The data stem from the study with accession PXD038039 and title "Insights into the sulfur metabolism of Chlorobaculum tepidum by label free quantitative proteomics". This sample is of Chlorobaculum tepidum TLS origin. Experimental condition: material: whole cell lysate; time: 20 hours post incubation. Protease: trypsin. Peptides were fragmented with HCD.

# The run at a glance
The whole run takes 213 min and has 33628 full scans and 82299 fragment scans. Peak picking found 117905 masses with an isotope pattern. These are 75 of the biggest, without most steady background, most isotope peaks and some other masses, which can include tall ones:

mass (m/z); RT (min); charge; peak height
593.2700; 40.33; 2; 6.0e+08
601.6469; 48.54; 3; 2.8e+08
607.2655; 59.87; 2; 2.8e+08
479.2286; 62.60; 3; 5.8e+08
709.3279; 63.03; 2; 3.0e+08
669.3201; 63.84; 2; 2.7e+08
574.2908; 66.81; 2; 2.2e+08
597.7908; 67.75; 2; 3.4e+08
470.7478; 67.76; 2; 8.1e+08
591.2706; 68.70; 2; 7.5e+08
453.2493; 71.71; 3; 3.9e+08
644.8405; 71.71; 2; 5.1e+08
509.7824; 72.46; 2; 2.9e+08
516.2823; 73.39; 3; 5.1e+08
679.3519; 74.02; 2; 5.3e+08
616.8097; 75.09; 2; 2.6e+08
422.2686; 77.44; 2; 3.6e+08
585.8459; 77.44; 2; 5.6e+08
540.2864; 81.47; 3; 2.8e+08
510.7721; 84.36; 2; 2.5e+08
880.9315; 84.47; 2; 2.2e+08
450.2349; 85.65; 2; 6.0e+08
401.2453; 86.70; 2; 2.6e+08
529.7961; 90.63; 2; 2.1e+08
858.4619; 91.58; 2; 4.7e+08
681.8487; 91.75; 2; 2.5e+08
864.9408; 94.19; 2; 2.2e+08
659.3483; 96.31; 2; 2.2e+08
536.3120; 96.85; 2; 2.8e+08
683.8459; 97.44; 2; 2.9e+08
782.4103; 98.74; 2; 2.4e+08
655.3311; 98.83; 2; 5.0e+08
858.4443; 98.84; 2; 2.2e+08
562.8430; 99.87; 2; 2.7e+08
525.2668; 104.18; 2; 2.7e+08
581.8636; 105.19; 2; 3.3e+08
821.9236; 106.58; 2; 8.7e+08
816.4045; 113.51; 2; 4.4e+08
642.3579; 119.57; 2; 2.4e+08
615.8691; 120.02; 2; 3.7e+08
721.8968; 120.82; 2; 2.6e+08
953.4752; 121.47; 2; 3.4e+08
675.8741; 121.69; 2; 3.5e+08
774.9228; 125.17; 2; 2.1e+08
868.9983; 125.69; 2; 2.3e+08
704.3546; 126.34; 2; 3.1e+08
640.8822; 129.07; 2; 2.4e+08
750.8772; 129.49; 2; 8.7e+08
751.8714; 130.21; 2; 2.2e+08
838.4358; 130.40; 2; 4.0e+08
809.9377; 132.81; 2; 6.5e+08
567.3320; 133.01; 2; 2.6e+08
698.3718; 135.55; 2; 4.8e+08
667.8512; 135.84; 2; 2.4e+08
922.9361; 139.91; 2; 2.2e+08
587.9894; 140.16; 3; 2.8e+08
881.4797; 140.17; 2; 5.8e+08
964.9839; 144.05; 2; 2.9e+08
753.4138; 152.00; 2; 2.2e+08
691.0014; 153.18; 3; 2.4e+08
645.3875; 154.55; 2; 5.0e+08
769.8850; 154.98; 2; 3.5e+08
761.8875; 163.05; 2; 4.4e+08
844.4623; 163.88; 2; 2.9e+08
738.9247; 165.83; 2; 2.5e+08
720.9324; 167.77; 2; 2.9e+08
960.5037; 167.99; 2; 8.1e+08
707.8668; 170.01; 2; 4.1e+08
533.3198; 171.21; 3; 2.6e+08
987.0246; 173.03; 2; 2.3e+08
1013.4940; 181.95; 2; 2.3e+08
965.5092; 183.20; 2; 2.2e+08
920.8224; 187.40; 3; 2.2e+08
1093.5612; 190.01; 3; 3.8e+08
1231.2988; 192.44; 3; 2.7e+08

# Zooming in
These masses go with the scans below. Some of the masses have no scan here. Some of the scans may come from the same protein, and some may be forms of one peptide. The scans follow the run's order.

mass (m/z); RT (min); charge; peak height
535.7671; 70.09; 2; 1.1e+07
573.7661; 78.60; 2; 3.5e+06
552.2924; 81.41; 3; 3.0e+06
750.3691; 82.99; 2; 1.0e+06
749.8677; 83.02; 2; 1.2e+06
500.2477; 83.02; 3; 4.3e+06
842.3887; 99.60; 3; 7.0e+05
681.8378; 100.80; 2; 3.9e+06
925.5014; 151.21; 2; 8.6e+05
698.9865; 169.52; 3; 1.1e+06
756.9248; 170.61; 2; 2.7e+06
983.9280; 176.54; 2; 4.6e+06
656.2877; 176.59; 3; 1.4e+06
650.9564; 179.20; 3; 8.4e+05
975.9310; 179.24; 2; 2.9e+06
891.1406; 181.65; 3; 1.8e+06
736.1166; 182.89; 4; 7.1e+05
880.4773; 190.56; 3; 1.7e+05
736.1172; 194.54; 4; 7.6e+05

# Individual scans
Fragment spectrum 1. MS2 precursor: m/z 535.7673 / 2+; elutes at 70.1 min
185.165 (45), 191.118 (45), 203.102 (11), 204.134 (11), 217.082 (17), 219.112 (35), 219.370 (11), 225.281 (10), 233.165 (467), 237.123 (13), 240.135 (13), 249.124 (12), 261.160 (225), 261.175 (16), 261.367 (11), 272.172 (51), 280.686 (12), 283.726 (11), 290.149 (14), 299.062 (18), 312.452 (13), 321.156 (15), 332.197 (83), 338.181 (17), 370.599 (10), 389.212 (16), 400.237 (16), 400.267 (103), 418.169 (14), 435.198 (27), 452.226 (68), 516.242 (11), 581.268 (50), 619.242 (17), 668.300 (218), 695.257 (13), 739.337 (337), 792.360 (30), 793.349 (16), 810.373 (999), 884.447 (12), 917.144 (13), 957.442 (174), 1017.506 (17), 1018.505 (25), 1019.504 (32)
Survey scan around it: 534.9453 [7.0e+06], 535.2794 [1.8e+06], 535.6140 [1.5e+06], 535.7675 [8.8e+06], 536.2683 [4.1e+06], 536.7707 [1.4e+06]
Peptide: LFAASENYR, confident
What each peak is: 810.373: y7, 233.165: a2, 739.337: y6, 261.160: b2, 668.300: y5, 957.442: y8, 332.197: b3, 452.226: y3, 581.268: y4, 191.118: int FA-CO, 219.112: int FA, 792.360: y7-H2O, 435.198: y3-NH3, 217.082: int SE, 338.181: y2, 793.349: y7-NH3, 321.156: y2-NH3, 290.149: int FAA

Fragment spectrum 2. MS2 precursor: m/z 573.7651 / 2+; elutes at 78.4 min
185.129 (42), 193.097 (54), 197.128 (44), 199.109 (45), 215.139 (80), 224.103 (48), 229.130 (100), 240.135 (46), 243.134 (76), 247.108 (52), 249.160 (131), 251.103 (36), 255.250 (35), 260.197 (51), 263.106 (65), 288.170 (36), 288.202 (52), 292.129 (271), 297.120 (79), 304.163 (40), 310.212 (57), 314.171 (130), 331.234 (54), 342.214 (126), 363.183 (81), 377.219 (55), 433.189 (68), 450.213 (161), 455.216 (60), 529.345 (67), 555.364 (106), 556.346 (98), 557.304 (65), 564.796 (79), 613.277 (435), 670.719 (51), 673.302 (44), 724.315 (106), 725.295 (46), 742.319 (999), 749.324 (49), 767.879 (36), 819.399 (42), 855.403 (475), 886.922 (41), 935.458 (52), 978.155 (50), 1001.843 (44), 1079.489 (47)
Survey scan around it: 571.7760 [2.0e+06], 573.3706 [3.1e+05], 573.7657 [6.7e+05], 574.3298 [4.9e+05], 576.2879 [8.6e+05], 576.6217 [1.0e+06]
Peptide: AGYIEYSGMR, confident
What each peak is: 742.319: y6, 855.403: y7, 613.277: y5, 292.129: b3, 450.213: y4, 724.315: y6-H2O, 363.183: y3, 215.139: int IE-CO, 243.134: int IE, 433.189: y4-NH3, 725.295: y6-NH3, 251.103: int YS

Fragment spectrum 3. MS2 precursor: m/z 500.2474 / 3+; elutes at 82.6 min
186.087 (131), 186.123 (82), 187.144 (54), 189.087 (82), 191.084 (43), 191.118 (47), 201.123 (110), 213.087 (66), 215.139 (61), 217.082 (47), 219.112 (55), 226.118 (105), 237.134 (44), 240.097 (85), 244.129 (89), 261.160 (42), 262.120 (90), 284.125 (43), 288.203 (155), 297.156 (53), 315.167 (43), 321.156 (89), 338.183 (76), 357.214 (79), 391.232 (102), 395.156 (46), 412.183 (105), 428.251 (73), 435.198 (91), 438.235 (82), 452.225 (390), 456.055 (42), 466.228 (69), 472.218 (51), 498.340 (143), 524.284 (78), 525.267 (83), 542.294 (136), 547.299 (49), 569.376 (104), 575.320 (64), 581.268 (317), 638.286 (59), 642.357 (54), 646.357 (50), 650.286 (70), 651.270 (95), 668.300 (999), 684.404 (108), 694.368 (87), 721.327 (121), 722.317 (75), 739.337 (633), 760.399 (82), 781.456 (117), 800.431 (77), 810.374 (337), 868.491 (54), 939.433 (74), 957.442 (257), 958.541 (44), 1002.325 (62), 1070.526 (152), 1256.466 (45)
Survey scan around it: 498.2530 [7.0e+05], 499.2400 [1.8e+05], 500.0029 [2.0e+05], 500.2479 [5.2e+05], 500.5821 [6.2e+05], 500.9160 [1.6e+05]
Against scan 1, the neutral mass is about 428.20 Da heavier. Shared peaks include scan 1's y2, y3, y4, y5, y6, y7 and y8. Shifted by that mass: that scan's b3 to 760.399 (b7 here).
Peptide: NADKLFAASENYR, confident
What each peak is: 668.300: y5, 739.337: y6, 452.225: y3, 810.374: y7, 581.268: y4, 957.442: y8, 1070.526: y9, 542.294: b5, 186.087: b2, 721.327: y6-H2O, 412.183: b4-NH3, 651.270: y5-NH3, 435.198: y3-NH3, 321.156: y2-NH3, 244.129: int DK, 525.267: b5-NH3, 189.087: int SE-CO, 760.399: b7, 357.214: int DKL, 524.284: b5-H2O, 338.183: y2, 722.317: y6-NH3, 939.433: y8-H2O, 428.251: int ADKL, 650.286: y5-H2O, 219.112: int FA, 191.118: int FA-CO, 217.082: int SE, 315.167: int ADK, 261.160: int LF

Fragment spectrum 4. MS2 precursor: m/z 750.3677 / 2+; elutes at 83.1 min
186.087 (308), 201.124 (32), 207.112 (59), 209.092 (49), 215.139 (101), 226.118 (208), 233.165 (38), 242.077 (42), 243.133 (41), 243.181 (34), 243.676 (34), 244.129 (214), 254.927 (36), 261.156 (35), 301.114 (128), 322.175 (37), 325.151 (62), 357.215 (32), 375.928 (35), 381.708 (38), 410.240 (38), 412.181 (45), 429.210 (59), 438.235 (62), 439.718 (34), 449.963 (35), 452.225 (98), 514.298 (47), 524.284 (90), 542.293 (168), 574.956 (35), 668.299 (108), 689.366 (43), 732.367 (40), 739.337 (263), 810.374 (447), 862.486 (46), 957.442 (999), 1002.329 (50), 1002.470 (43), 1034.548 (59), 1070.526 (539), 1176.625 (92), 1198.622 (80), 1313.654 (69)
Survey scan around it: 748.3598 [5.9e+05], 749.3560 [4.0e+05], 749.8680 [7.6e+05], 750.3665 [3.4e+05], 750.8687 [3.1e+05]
Peptide: NADKLFAASENYR as its M+1 isotope, confident
What each peak is: 957.442: y8, 1070.526: y9, 810.374: y7, 186.087: b2, 739.337: y6, 244.129: int DK, 542.293: b5, 301.114: b3, 668.299: y5, 452.225: y3, 524.284: b5-H2O, 1198.622: y10, 1313.654: y11, 429.210: b4, 514.298: a5, 412.181: b4-NH3, 689.366: b6, 357.215: int DKL

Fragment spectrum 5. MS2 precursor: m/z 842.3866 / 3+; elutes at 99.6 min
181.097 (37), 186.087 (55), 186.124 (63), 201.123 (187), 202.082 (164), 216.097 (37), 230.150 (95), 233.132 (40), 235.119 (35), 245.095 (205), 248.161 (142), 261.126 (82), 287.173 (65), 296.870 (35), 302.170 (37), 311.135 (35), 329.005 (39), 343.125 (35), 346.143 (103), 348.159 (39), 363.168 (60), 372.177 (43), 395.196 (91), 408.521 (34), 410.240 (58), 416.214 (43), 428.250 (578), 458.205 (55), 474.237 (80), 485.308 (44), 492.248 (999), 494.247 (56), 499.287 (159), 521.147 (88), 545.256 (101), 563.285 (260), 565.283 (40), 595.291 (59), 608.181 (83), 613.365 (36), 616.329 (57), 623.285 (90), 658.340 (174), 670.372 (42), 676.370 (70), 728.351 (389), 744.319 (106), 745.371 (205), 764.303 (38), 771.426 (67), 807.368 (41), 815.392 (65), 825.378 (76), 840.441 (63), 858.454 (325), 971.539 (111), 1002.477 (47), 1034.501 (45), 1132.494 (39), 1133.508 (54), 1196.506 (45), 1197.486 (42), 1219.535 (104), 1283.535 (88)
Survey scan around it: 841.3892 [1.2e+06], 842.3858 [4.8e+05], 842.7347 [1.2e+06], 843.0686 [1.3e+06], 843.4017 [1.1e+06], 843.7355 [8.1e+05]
Peptide: no confident match

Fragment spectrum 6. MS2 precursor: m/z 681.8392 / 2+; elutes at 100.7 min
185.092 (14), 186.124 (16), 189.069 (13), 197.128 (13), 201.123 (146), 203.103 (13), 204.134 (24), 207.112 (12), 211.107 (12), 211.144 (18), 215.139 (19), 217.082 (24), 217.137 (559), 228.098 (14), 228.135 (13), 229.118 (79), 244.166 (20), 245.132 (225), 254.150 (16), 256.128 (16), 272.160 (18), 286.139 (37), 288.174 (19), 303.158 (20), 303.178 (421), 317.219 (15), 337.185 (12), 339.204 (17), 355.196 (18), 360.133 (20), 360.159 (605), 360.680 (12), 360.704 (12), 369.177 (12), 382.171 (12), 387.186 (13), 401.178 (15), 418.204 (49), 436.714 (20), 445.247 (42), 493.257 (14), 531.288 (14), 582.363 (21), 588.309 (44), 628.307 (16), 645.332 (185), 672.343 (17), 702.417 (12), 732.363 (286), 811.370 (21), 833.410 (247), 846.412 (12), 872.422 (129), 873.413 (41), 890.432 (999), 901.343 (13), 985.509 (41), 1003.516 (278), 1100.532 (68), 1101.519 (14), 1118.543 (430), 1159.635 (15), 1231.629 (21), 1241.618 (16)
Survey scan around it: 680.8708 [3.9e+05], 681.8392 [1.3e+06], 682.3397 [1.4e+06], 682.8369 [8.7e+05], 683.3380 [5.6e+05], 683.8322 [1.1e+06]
Peptide: MLDIGTSGGLDGAR, confident
What each peak is: 890.432: y10, 360.159: b3, 217.137: a2, 1118.543: y12, 303.178: y3, 732.363: y8, 1003.516: y11, 833.410: y9, 245.132: b2, 645.332: y7, 201.123: int LD-CO, 872.422: y10-H2O, 229.118: int LD, 1100.532: y12-H2O, 418.204: y4, 588.309: y6, 985.509: y11-H2O, 873.413: y10-NH3, 286.139: int DIG, 1231.629: y13, 436.714: y10-H2O^2+, 272.160: int IGT, 254.150: int IGT-H2O, 628.307: y7-NH3, 401.178: y4-NH3, 1101.519: y12-NH3, 531.288: y5, 493.257: y11-H2O^2+, 387.186: int DIGT, 228.135: int GGL

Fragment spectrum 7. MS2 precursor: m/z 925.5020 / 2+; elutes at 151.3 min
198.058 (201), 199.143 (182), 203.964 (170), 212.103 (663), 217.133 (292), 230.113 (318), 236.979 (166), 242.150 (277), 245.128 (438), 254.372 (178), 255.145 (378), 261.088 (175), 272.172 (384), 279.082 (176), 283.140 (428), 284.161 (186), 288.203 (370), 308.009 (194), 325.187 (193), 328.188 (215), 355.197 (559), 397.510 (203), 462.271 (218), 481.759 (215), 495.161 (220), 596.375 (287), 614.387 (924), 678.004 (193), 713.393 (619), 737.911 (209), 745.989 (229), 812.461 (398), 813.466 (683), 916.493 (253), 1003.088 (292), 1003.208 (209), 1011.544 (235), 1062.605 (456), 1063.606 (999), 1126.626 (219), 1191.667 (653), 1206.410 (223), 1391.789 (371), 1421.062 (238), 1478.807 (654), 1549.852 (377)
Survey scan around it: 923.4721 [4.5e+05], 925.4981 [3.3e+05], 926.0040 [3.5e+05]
Peptide: GATAASSLQ[+0.9840]HLVGELAAPR, likely; alternatively GATAASSLQHLVGELAAPR as its M+1 isotope, unlikely
Deamidation and a 13C precursor both add about 1 Da.
What each peak is (best match): 212.103: b3-H2O, 1478.807: y14, 713.393: y7, 1062.605: y10, 283.140: b4-H2O, 812.461: y8, 272.172: y2, 255.145: y2-NH3, 1549.852: y15, 230.113: b3, 916.493: parent-H2O^2+

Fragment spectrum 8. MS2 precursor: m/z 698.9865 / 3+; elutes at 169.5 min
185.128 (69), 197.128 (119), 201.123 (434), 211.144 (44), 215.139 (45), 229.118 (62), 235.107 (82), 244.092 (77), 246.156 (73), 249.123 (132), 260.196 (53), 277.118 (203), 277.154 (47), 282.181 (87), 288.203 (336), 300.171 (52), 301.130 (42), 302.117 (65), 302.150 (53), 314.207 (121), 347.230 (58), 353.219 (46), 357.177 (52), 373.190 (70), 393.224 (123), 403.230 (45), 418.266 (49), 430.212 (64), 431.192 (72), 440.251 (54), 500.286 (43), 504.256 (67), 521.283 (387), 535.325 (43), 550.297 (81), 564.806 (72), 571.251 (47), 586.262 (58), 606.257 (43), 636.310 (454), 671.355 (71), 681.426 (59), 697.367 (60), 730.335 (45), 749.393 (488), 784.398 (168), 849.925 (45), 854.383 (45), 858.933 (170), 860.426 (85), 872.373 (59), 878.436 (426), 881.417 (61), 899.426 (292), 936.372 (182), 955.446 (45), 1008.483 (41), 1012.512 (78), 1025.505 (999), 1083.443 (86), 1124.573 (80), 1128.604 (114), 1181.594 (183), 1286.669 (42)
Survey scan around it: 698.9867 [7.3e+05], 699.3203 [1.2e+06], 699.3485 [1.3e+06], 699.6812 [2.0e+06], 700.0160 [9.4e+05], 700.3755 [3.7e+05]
Peptide: KSM[+15.9949]NESQDFLDSFFDLR, confident
What each peak is: 288.203: y2, 899.426: y7, 936.372: b8, 784.398: y6, 1083.443: b9, 550.297: y4, 1012.512: y8, 881.417: y7-H2O, 697.367: y5, 872.373: b8-CH4SO, 403.230: y3, 606.257: b5
Probable co-eluting peptide: TVLWNGPM[+15.9949]GVFEIDQFAR/3 at m/z 699.35, with 201.123: b2, 246.156: y2, 314.207: b3, 393.224: y3, 500.286: b4, 521.283: y4, 636.310: y5, 671.355: b6, 749.393: y6, 878.436: y7, 1025.505: y8, 1124.573: y9, 1181.594: y10

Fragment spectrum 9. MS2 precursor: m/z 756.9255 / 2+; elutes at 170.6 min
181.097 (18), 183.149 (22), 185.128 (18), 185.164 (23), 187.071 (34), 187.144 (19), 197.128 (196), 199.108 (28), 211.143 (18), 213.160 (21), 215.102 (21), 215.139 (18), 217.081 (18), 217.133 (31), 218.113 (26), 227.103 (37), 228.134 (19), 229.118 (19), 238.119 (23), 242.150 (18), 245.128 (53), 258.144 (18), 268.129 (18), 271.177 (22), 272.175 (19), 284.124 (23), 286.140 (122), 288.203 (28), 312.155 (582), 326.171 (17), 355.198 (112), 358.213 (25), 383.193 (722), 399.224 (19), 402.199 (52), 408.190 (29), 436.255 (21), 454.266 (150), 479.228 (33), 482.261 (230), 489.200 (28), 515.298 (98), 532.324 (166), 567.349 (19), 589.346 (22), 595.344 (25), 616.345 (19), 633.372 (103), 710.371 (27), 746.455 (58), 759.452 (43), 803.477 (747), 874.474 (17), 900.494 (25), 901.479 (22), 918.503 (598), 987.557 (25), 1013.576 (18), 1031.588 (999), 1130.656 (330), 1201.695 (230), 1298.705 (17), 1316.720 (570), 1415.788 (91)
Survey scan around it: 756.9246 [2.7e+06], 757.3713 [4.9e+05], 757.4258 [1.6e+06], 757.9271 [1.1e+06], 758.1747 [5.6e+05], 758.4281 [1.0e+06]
Peptide: PVDAVIDGLTPFLR, confident
What each peak is: 1031.588: y9, 803.477: y7, 383.193: b4, 918.503: y8, 312.155: b3, 1316.720: y12, 1130.656: y10, 1201.695: y11, 482.261: b5, 197.128: b2, 532.324: y4, 454.266: a5, 286.140: int VDA, 355.198: a4, 633.372: y5, 515.298: y4-NH3, 1415.788: y13, 746.455: y6, 245.128: int PF, 187.071: int DA, 217.133: int PF-CO, 288.203: y2, 199.108: int TP, 710.371: b7, 595.344: b6, 358.213: int PFL, 900.494: y8-H2O, 185.164: int VI-CO, 271.177: y2-NH3, 901.479: y8-NH3, 213.160: int VI, 215.102: int VD, 229.118: int ID, 399.224: int DAVI, 187.144: int LT-CO, 616.345: y5-NH3, 567.349: a6, 215.139: int LT, 181.097: int TP-H2O, 1013.576: y9-H2O, 1298.705: y12-H2O

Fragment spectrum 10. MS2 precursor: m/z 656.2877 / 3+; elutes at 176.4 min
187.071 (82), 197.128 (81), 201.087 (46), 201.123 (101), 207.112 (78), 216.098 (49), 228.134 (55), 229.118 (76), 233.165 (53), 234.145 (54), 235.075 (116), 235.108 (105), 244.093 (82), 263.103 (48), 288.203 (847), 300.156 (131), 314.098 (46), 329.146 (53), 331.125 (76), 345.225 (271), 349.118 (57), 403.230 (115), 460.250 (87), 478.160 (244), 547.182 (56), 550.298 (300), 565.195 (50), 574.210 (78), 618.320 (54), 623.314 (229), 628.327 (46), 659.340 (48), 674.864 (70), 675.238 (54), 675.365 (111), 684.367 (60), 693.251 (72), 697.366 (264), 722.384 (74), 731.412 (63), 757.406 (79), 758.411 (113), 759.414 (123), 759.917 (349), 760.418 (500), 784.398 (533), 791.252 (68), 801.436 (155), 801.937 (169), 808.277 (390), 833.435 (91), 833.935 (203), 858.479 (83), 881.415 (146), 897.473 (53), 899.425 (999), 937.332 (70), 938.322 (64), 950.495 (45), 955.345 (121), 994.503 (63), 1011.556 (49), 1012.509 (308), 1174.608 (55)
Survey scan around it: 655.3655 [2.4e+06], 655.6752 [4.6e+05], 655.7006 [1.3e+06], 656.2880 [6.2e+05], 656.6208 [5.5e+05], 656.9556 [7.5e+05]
Against scan 8, the neutral mass is about 128.10 Da lighter. Shared peaks include scan 8's y2, y3, y4, y5, y6, y7 and y8. Moved by the same mass: that scan's b5 to 478.160 (b4 here), b8 to 808.277 (b7 here), b9 to 955.345 (b8 here).
Peptide: SM[+15.9949]NESQDFLDSFFDLR, confident
What each peak is: 899.425: y7, 288.203: y2, 784.398: y6, 808.277: b7, 1012.509: y8, 550.298: y4, 697.366: y5, 478.160: b4, 881.415: y7-H2O, 955.345: b8, 235.075: b2, 403.230: y3, 235.108: int SF, 201.123: int LD-CO, 244.093: int NE, 207.112: int SF-CO, 229.118: int LD, 331.125: int NES, 693.251: b6, 937.332: b8-H2O, 791.252: b7-NH3, 938.322: b8-NH3, 994.503: y8-H2O, 349.118: b3, 547.182: b5-H2O, 675.238: b6-H2O, 565.195: b5, 216.098: int SQ, 263.103: int DF
Probable co-eluting peptide: ADLM[+15.9949]GIIREDLVYDLGR/3 at m/z 655.68, with 187.071: b2, 300.156: b3, 345.225: y3, 460.250: y4, 623.314: y5, 722.384: y6, 950.495: y8

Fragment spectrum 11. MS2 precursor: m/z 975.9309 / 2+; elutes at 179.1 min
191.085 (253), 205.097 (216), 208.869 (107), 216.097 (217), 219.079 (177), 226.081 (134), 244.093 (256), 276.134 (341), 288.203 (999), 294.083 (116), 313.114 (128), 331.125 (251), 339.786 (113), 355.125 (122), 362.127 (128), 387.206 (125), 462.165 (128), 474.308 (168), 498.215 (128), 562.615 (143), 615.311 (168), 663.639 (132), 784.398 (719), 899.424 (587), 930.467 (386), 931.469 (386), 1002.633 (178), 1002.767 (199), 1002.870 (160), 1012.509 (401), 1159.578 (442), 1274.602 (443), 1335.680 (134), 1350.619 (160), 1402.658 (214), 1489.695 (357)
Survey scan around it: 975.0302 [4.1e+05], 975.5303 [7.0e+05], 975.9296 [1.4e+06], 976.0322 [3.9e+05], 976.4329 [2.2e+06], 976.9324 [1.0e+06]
Against scan 10, this peptide measures about 15.99 Da lighter. Recurring here: that scan's y2, y6, y7 and y8. Shifted by that mass: that scan's b2 to 219.079, b4 to 462.165.
Peptide: SMNESQDFLDSFFDLR, confident
What each peak is: 288.203: y2, 784.398: y6, 899.424: y7, 1274.602: y10, 1159.578: y9, 1012.509: y8, 1489.695: y12, 244.093: int NE, 191.085: a2, 331.125: int NES, 216.097: int SQ, 1402.658: y11, 219.079: b2, 226.081: int NE-H2O, 462.165: b4, 313.114: int NES-H2O

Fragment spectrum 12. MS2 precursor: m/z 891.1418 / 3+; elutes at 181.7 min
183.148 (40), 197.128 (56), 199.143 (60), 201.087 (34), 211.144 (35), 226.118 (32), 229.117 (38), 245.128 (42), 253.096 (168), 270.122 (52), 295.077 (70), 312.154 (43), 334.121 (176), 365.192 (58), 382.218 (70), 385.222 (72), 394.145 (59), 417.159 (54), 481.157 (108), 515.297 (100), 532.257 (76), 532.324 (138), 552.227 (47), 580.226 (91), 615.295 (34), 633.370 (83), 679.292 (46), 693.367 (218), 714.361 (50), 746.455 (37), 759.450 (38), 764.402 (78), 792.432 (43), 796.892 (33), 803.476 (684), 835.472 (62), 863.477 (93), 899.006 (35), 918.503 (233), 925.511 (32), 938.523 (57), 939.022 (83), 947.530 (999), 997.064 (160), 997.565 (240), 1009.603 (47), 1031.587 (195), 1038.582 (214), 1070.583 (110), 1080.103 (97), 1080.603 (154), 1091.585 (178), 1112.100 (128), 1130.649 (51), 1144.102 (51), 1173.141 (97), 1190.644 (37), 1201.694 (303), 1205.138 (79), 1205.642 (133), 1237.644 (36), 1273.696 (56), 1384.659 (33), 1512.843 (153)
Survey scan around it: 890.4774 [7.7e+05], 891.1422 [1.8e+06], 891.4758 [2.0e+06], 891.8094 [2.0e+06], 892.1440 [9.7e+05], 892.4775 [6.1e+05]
Against scan 9, this peptide measures about 1158.57 Da heavier. Shared peaks include that scan's y4, y5, y6, y7, y8, y9, y10 and y11.
Peptide: VVWM[+15.9949]M[+15.9949]VPAGRPVDAVIDGLTPFLR, confident
What each peak is: 947.530: y18^2+, 803.476: y7, 1201.694: y11, 997.565: y19^2+ M+1, 918.503: y8, 1038.582: y20-CH4SO^2+, 1031.587: y9, 334.121: int WM[+15.9949], 997.064: y19^2+, 1512.843: y14, 532.324: y4, 1112.100: y21-CH4SO^2+, 1070.583: y20^2+, 481.157: int WM[+15.9949]M[+15.9949], 515.297: y4-NH3, 863.477: y16^2+, 580.226: int VWM[+15.9949]M[+15.9949], 633.370: y5, 939.022: y18-NH3^2+, 532.257: b4, 385.222: b3, 382.218: int PAGR, 295.077: int M[+15.9949]M[+15.9949], 199.143: b2, 394.145: int M[+15.9949]M[+15.9949]V, 938.523: y18-H2O^2+, 197.128: int VP, 1130.649: y10, 1144.102: y21^2+, 714.361: b6-CH4SO, 679.292: b5, 312.154: int PVD, 245.128: int PF, 229.117: int ID, 746.455: y6, 899.006: y17^2+, 615.295: b5-CH4SO, 226.118: int PAG

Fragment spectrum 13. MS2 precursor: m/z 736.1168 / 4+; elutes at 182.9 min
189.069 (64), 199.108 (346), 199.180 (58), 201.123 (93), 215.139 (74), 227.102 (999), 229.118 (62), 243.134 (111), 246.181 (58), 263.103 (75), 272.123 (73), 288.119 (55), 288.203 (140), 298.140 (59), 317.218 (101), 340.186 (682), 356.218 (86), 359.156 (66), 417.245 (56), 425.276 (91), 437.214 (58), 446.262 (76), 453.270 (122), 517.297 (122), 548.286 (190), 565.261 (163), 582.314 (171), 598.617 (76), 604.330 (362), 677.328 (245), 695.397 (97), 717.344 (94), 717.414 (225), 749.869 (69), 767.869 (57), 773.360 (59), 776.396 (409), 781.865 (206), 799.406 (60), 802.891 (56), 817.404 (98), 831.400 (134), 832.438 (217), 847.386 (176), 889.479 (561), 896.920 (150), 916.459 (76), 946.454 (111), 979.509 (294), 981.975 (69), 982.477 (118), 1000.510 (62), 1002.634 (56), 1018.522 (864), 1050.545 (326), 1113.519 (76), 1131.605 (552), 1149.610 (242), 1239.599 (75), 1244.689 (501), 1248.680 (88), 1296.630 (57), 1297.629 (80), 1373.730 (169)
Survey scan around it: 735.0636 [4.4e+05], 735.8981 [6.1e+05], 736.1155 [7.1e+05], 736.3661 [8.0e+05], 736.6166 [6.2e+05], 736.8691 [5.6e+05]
Peptide: MGSNM[+15.9949]VEHLLELGHEVVAFDLSAEAVK, likely; alternatively M[+15.9949]GSNMVEHLLELGHEVVAFDLSAEAVK, unlikely
The fragments leave the site open.
What each peak is (best match): 1131.605: y11-H2O, 604.330: y6, 1050.545: y10, 979.509: y9, 1149.610: y11, 717.414: y7, 832.438: y8, 847.386: b15^2+, 565.261: b15^3+, 896.920: b16^2+, 517.297: y5, 982.477: b18^2+ M+1, 946.454: b17^2+, 317.218: y3, 1248.680: y12, 356.218: int LLE, 446.262: y4, 1239.599: b23-H2O^2+, 272.123: int AEA, 981.975: b18^2+, 359.156: int SAEA, 189.069: b2, 437.214: int ELGH, 246.181: y2, 288.119: int SAE

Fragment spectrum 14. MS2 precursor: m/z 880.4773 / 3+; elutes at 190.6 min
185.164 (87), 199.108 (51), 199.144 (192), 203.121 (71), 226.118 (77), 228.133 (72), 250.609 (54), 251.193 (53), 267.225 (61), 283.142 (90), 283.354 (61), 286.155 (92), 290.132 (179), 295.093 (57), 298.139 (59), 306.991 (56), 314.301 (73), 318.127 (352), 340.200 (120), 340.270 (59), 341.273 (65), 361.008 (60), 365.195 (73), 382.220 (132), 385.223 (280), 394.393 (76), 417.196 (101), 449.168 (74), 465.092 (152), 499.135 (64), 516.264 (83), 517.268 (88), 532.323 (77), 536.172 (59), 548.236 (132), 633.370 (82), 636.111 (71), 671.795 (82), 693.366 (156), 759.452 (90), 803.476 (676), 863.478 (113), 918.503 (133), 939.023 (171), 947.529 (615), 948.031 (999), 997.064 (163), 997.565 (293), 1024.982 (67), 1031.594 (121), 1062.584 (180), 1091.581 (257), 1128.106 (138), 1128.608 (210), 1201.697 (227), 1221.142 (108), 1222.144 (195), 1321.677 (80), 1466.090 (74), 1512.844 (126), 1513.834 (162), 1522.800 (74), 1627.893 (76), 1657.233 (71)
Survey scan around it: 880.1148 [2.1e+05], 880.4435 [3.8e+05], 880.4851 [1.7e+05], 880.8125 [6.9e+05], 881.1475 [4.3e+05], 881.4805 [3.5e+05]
Against scan 12, this peptide measures about 31.99 Da lighter. Recurring here: scan 12's y7, y8, y9, y11, y14, y16^2+, y18^2+ and y19^2+. Shifted by that mass, divided by the ion's charge: scan 12's y21^2+ to 1128.106.
Peptide: VVWMMVPAGRPVDAVIDGLTPFLR, confident
What each peak is: 948.031: y18^2+ M+1, 803.476: y7, 947.529: y18^2+, 997.565: y19^2+ M+1, 385.223: b3, 1201.697: y11, 1128.608: y21^2+ M+1, 199.144: b2, 1062.584: y20^2+, 939.023: y18-NH3^2+, 997.064: y19^2+, 1128.106: y21^2+, 918.503: y8, 548.236: int VWMM, 382.220: int PAGR, 1512.844: y14, 1031.594: y9, 863.478: y16^2+, 1221.142: y22^2+, 417.196: int VWM, 516.264: b4, 633.370: y5, 226.118: int PAG, 532.323: y4, 449.168: int WMM

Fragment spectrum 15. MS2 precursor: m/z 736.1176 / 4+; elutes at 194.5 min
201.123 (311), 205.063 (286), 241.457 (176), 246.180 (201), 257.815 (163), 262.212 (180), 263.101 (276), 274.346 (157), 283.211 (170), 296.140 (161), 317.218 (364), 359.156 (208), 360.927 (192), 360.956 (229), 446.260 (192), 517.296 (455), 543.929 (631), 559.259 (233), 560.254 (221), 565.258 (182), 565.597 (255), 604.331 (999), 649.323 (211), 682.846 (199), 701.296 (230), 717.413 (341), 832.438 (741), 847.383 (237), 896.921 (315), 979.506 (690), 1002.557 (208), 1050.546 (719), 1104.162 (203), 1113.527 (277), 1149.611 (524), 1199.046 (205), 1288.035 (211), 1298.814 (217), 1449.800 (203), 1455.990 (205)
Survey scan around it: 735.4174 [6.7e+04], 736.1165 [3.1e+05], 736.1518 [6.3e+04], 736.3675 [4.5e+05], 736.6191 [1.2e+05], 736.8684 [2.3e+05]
Peptide: M[+15.9949]GSNMVEHLLELGHEVVAFDLSAEAVK, possible; alternatively MGSNM[+15.9949]VEHLLELGHEVVAFDLSAEAVK, unlikely
The fragments leave the site open.
What each peak is (best match): 604.331: y6, 832.438: y8, 1050.546: y10, 979.506: y9, 1149.611: y11, 517.296: y5, 317.218: y3, 717.413: y7, 896.921: b16^2+, 201.123: int LS, 205.063: b2, 263.101: int FD, 565.597: b15^3+ M+1, 847.383: b15^2+, 359.156: int SAEA, 246.180: y2, 446.260: y4, 565.258: b15^3+

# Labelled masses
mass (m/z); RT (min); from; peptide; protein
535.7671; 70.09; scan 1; LFAASENYR; ExbB/TolQ family protein (Q8KEQ3)
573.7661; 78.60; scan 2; AGYIEYSGMR; ExbB/TolQ family protein (Q8KEQ3)
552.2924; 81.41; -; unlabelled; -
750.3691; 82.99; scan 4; NADKLFAASENYR as its M+1 isotope; ExbB/TolQ family protein (Q8KEQ3)
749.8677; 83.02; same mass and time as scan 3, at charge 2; NADKLFAASENYR; ExbB/TolQ family protein (Q8KEQ3)
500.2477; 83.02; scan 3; NADKLFAASENYR; ExbB/TolQ family protein (Q8KEQ3)
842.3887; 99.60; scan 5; unlabelled; -
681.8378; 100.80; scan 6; MLDIGTSGGLDGAR; 6-phosphogluconate dehydrogenase, decarboxylating, putative (Q8KBB5)
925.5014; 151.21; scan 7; GATAASSLQ[+0.9840]HLVGELAAPR (uncertain); 6-phosphogluconate dehydrogenase, decarboxylating, putative (Q8KBB5)
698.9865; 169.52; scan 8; KSM[+15.9949]NESQDFLDSFFDLR; ExbB/TolQ family protein (Q8KEQ3)
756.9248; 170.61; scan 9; PVDAVIDGLTPFLR; 6-phosphogluconate dehydrogenase, decarboxylating, putative (Q8KBB5)
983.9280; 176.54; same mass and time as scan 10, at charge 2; SM[+15.9949]NESQDFLDSFFDLR; ExbB/TolQ family protein (Q8KEQ3)
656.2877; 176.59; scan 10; SM[+15.9949]NESQDFLDSFFDLR; ExbB/TolQ family protein (Q8KEQ3)
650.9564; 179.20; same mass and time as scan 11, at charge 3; SMNESQDFLDSFFDLR; ExbB/TolQ family protein (Q8KEQ3)
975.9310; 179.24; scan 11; SMNESQDFLDSFFDLR; ExbB/TolQ family protein (Q8KEQ3)
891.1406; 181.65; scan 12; VVWM[+15.9949]M[+15.9949]VPAGRPVDAVIDGLTPFLR; 6-phosphogluconate dehydrogenase, decarboxylating, putative (Q8KBB5)
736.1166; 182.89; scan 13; MGSNM[+15.9949]VEHLLELGHEVVAFDLSAEAVK (site uncertain); 6-phosphogluconate dehydrogenase, decarboxylating, putative (Q8KBB5)
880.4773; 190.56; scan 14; VVWMMVPAGRPVDAVIDGLTPFLR; 6-phosphogluconate dehydrogenase, decarboxylating, putative (Q8KBB5)
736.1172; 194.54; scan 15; M[+15.9949]GSNMVEHLLELGHEVVAFDLSAEAVK (site uncertain); 6-phosphogluconate dehydrogenase, decarboxylating, putative (Q8KBB5)

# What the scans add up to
- Scans 1, 2, 3, 4, 8, 10 and 11: 5 peptides of ExbB/TolQ family protein (CT0633, Q8KEQ3). These scans cover residues 47-76 and 86-95 of its 219 residues.
- Scans 6, 7, 9, 12, 13, 14 and 15: 5 peptides of 6-phosphogluconate dehydrogenase, decarboxylating, putative (CT1874, Q8KBB5). These scans cover residues 1-27, 33-75 and 105-118 of its 295 residues.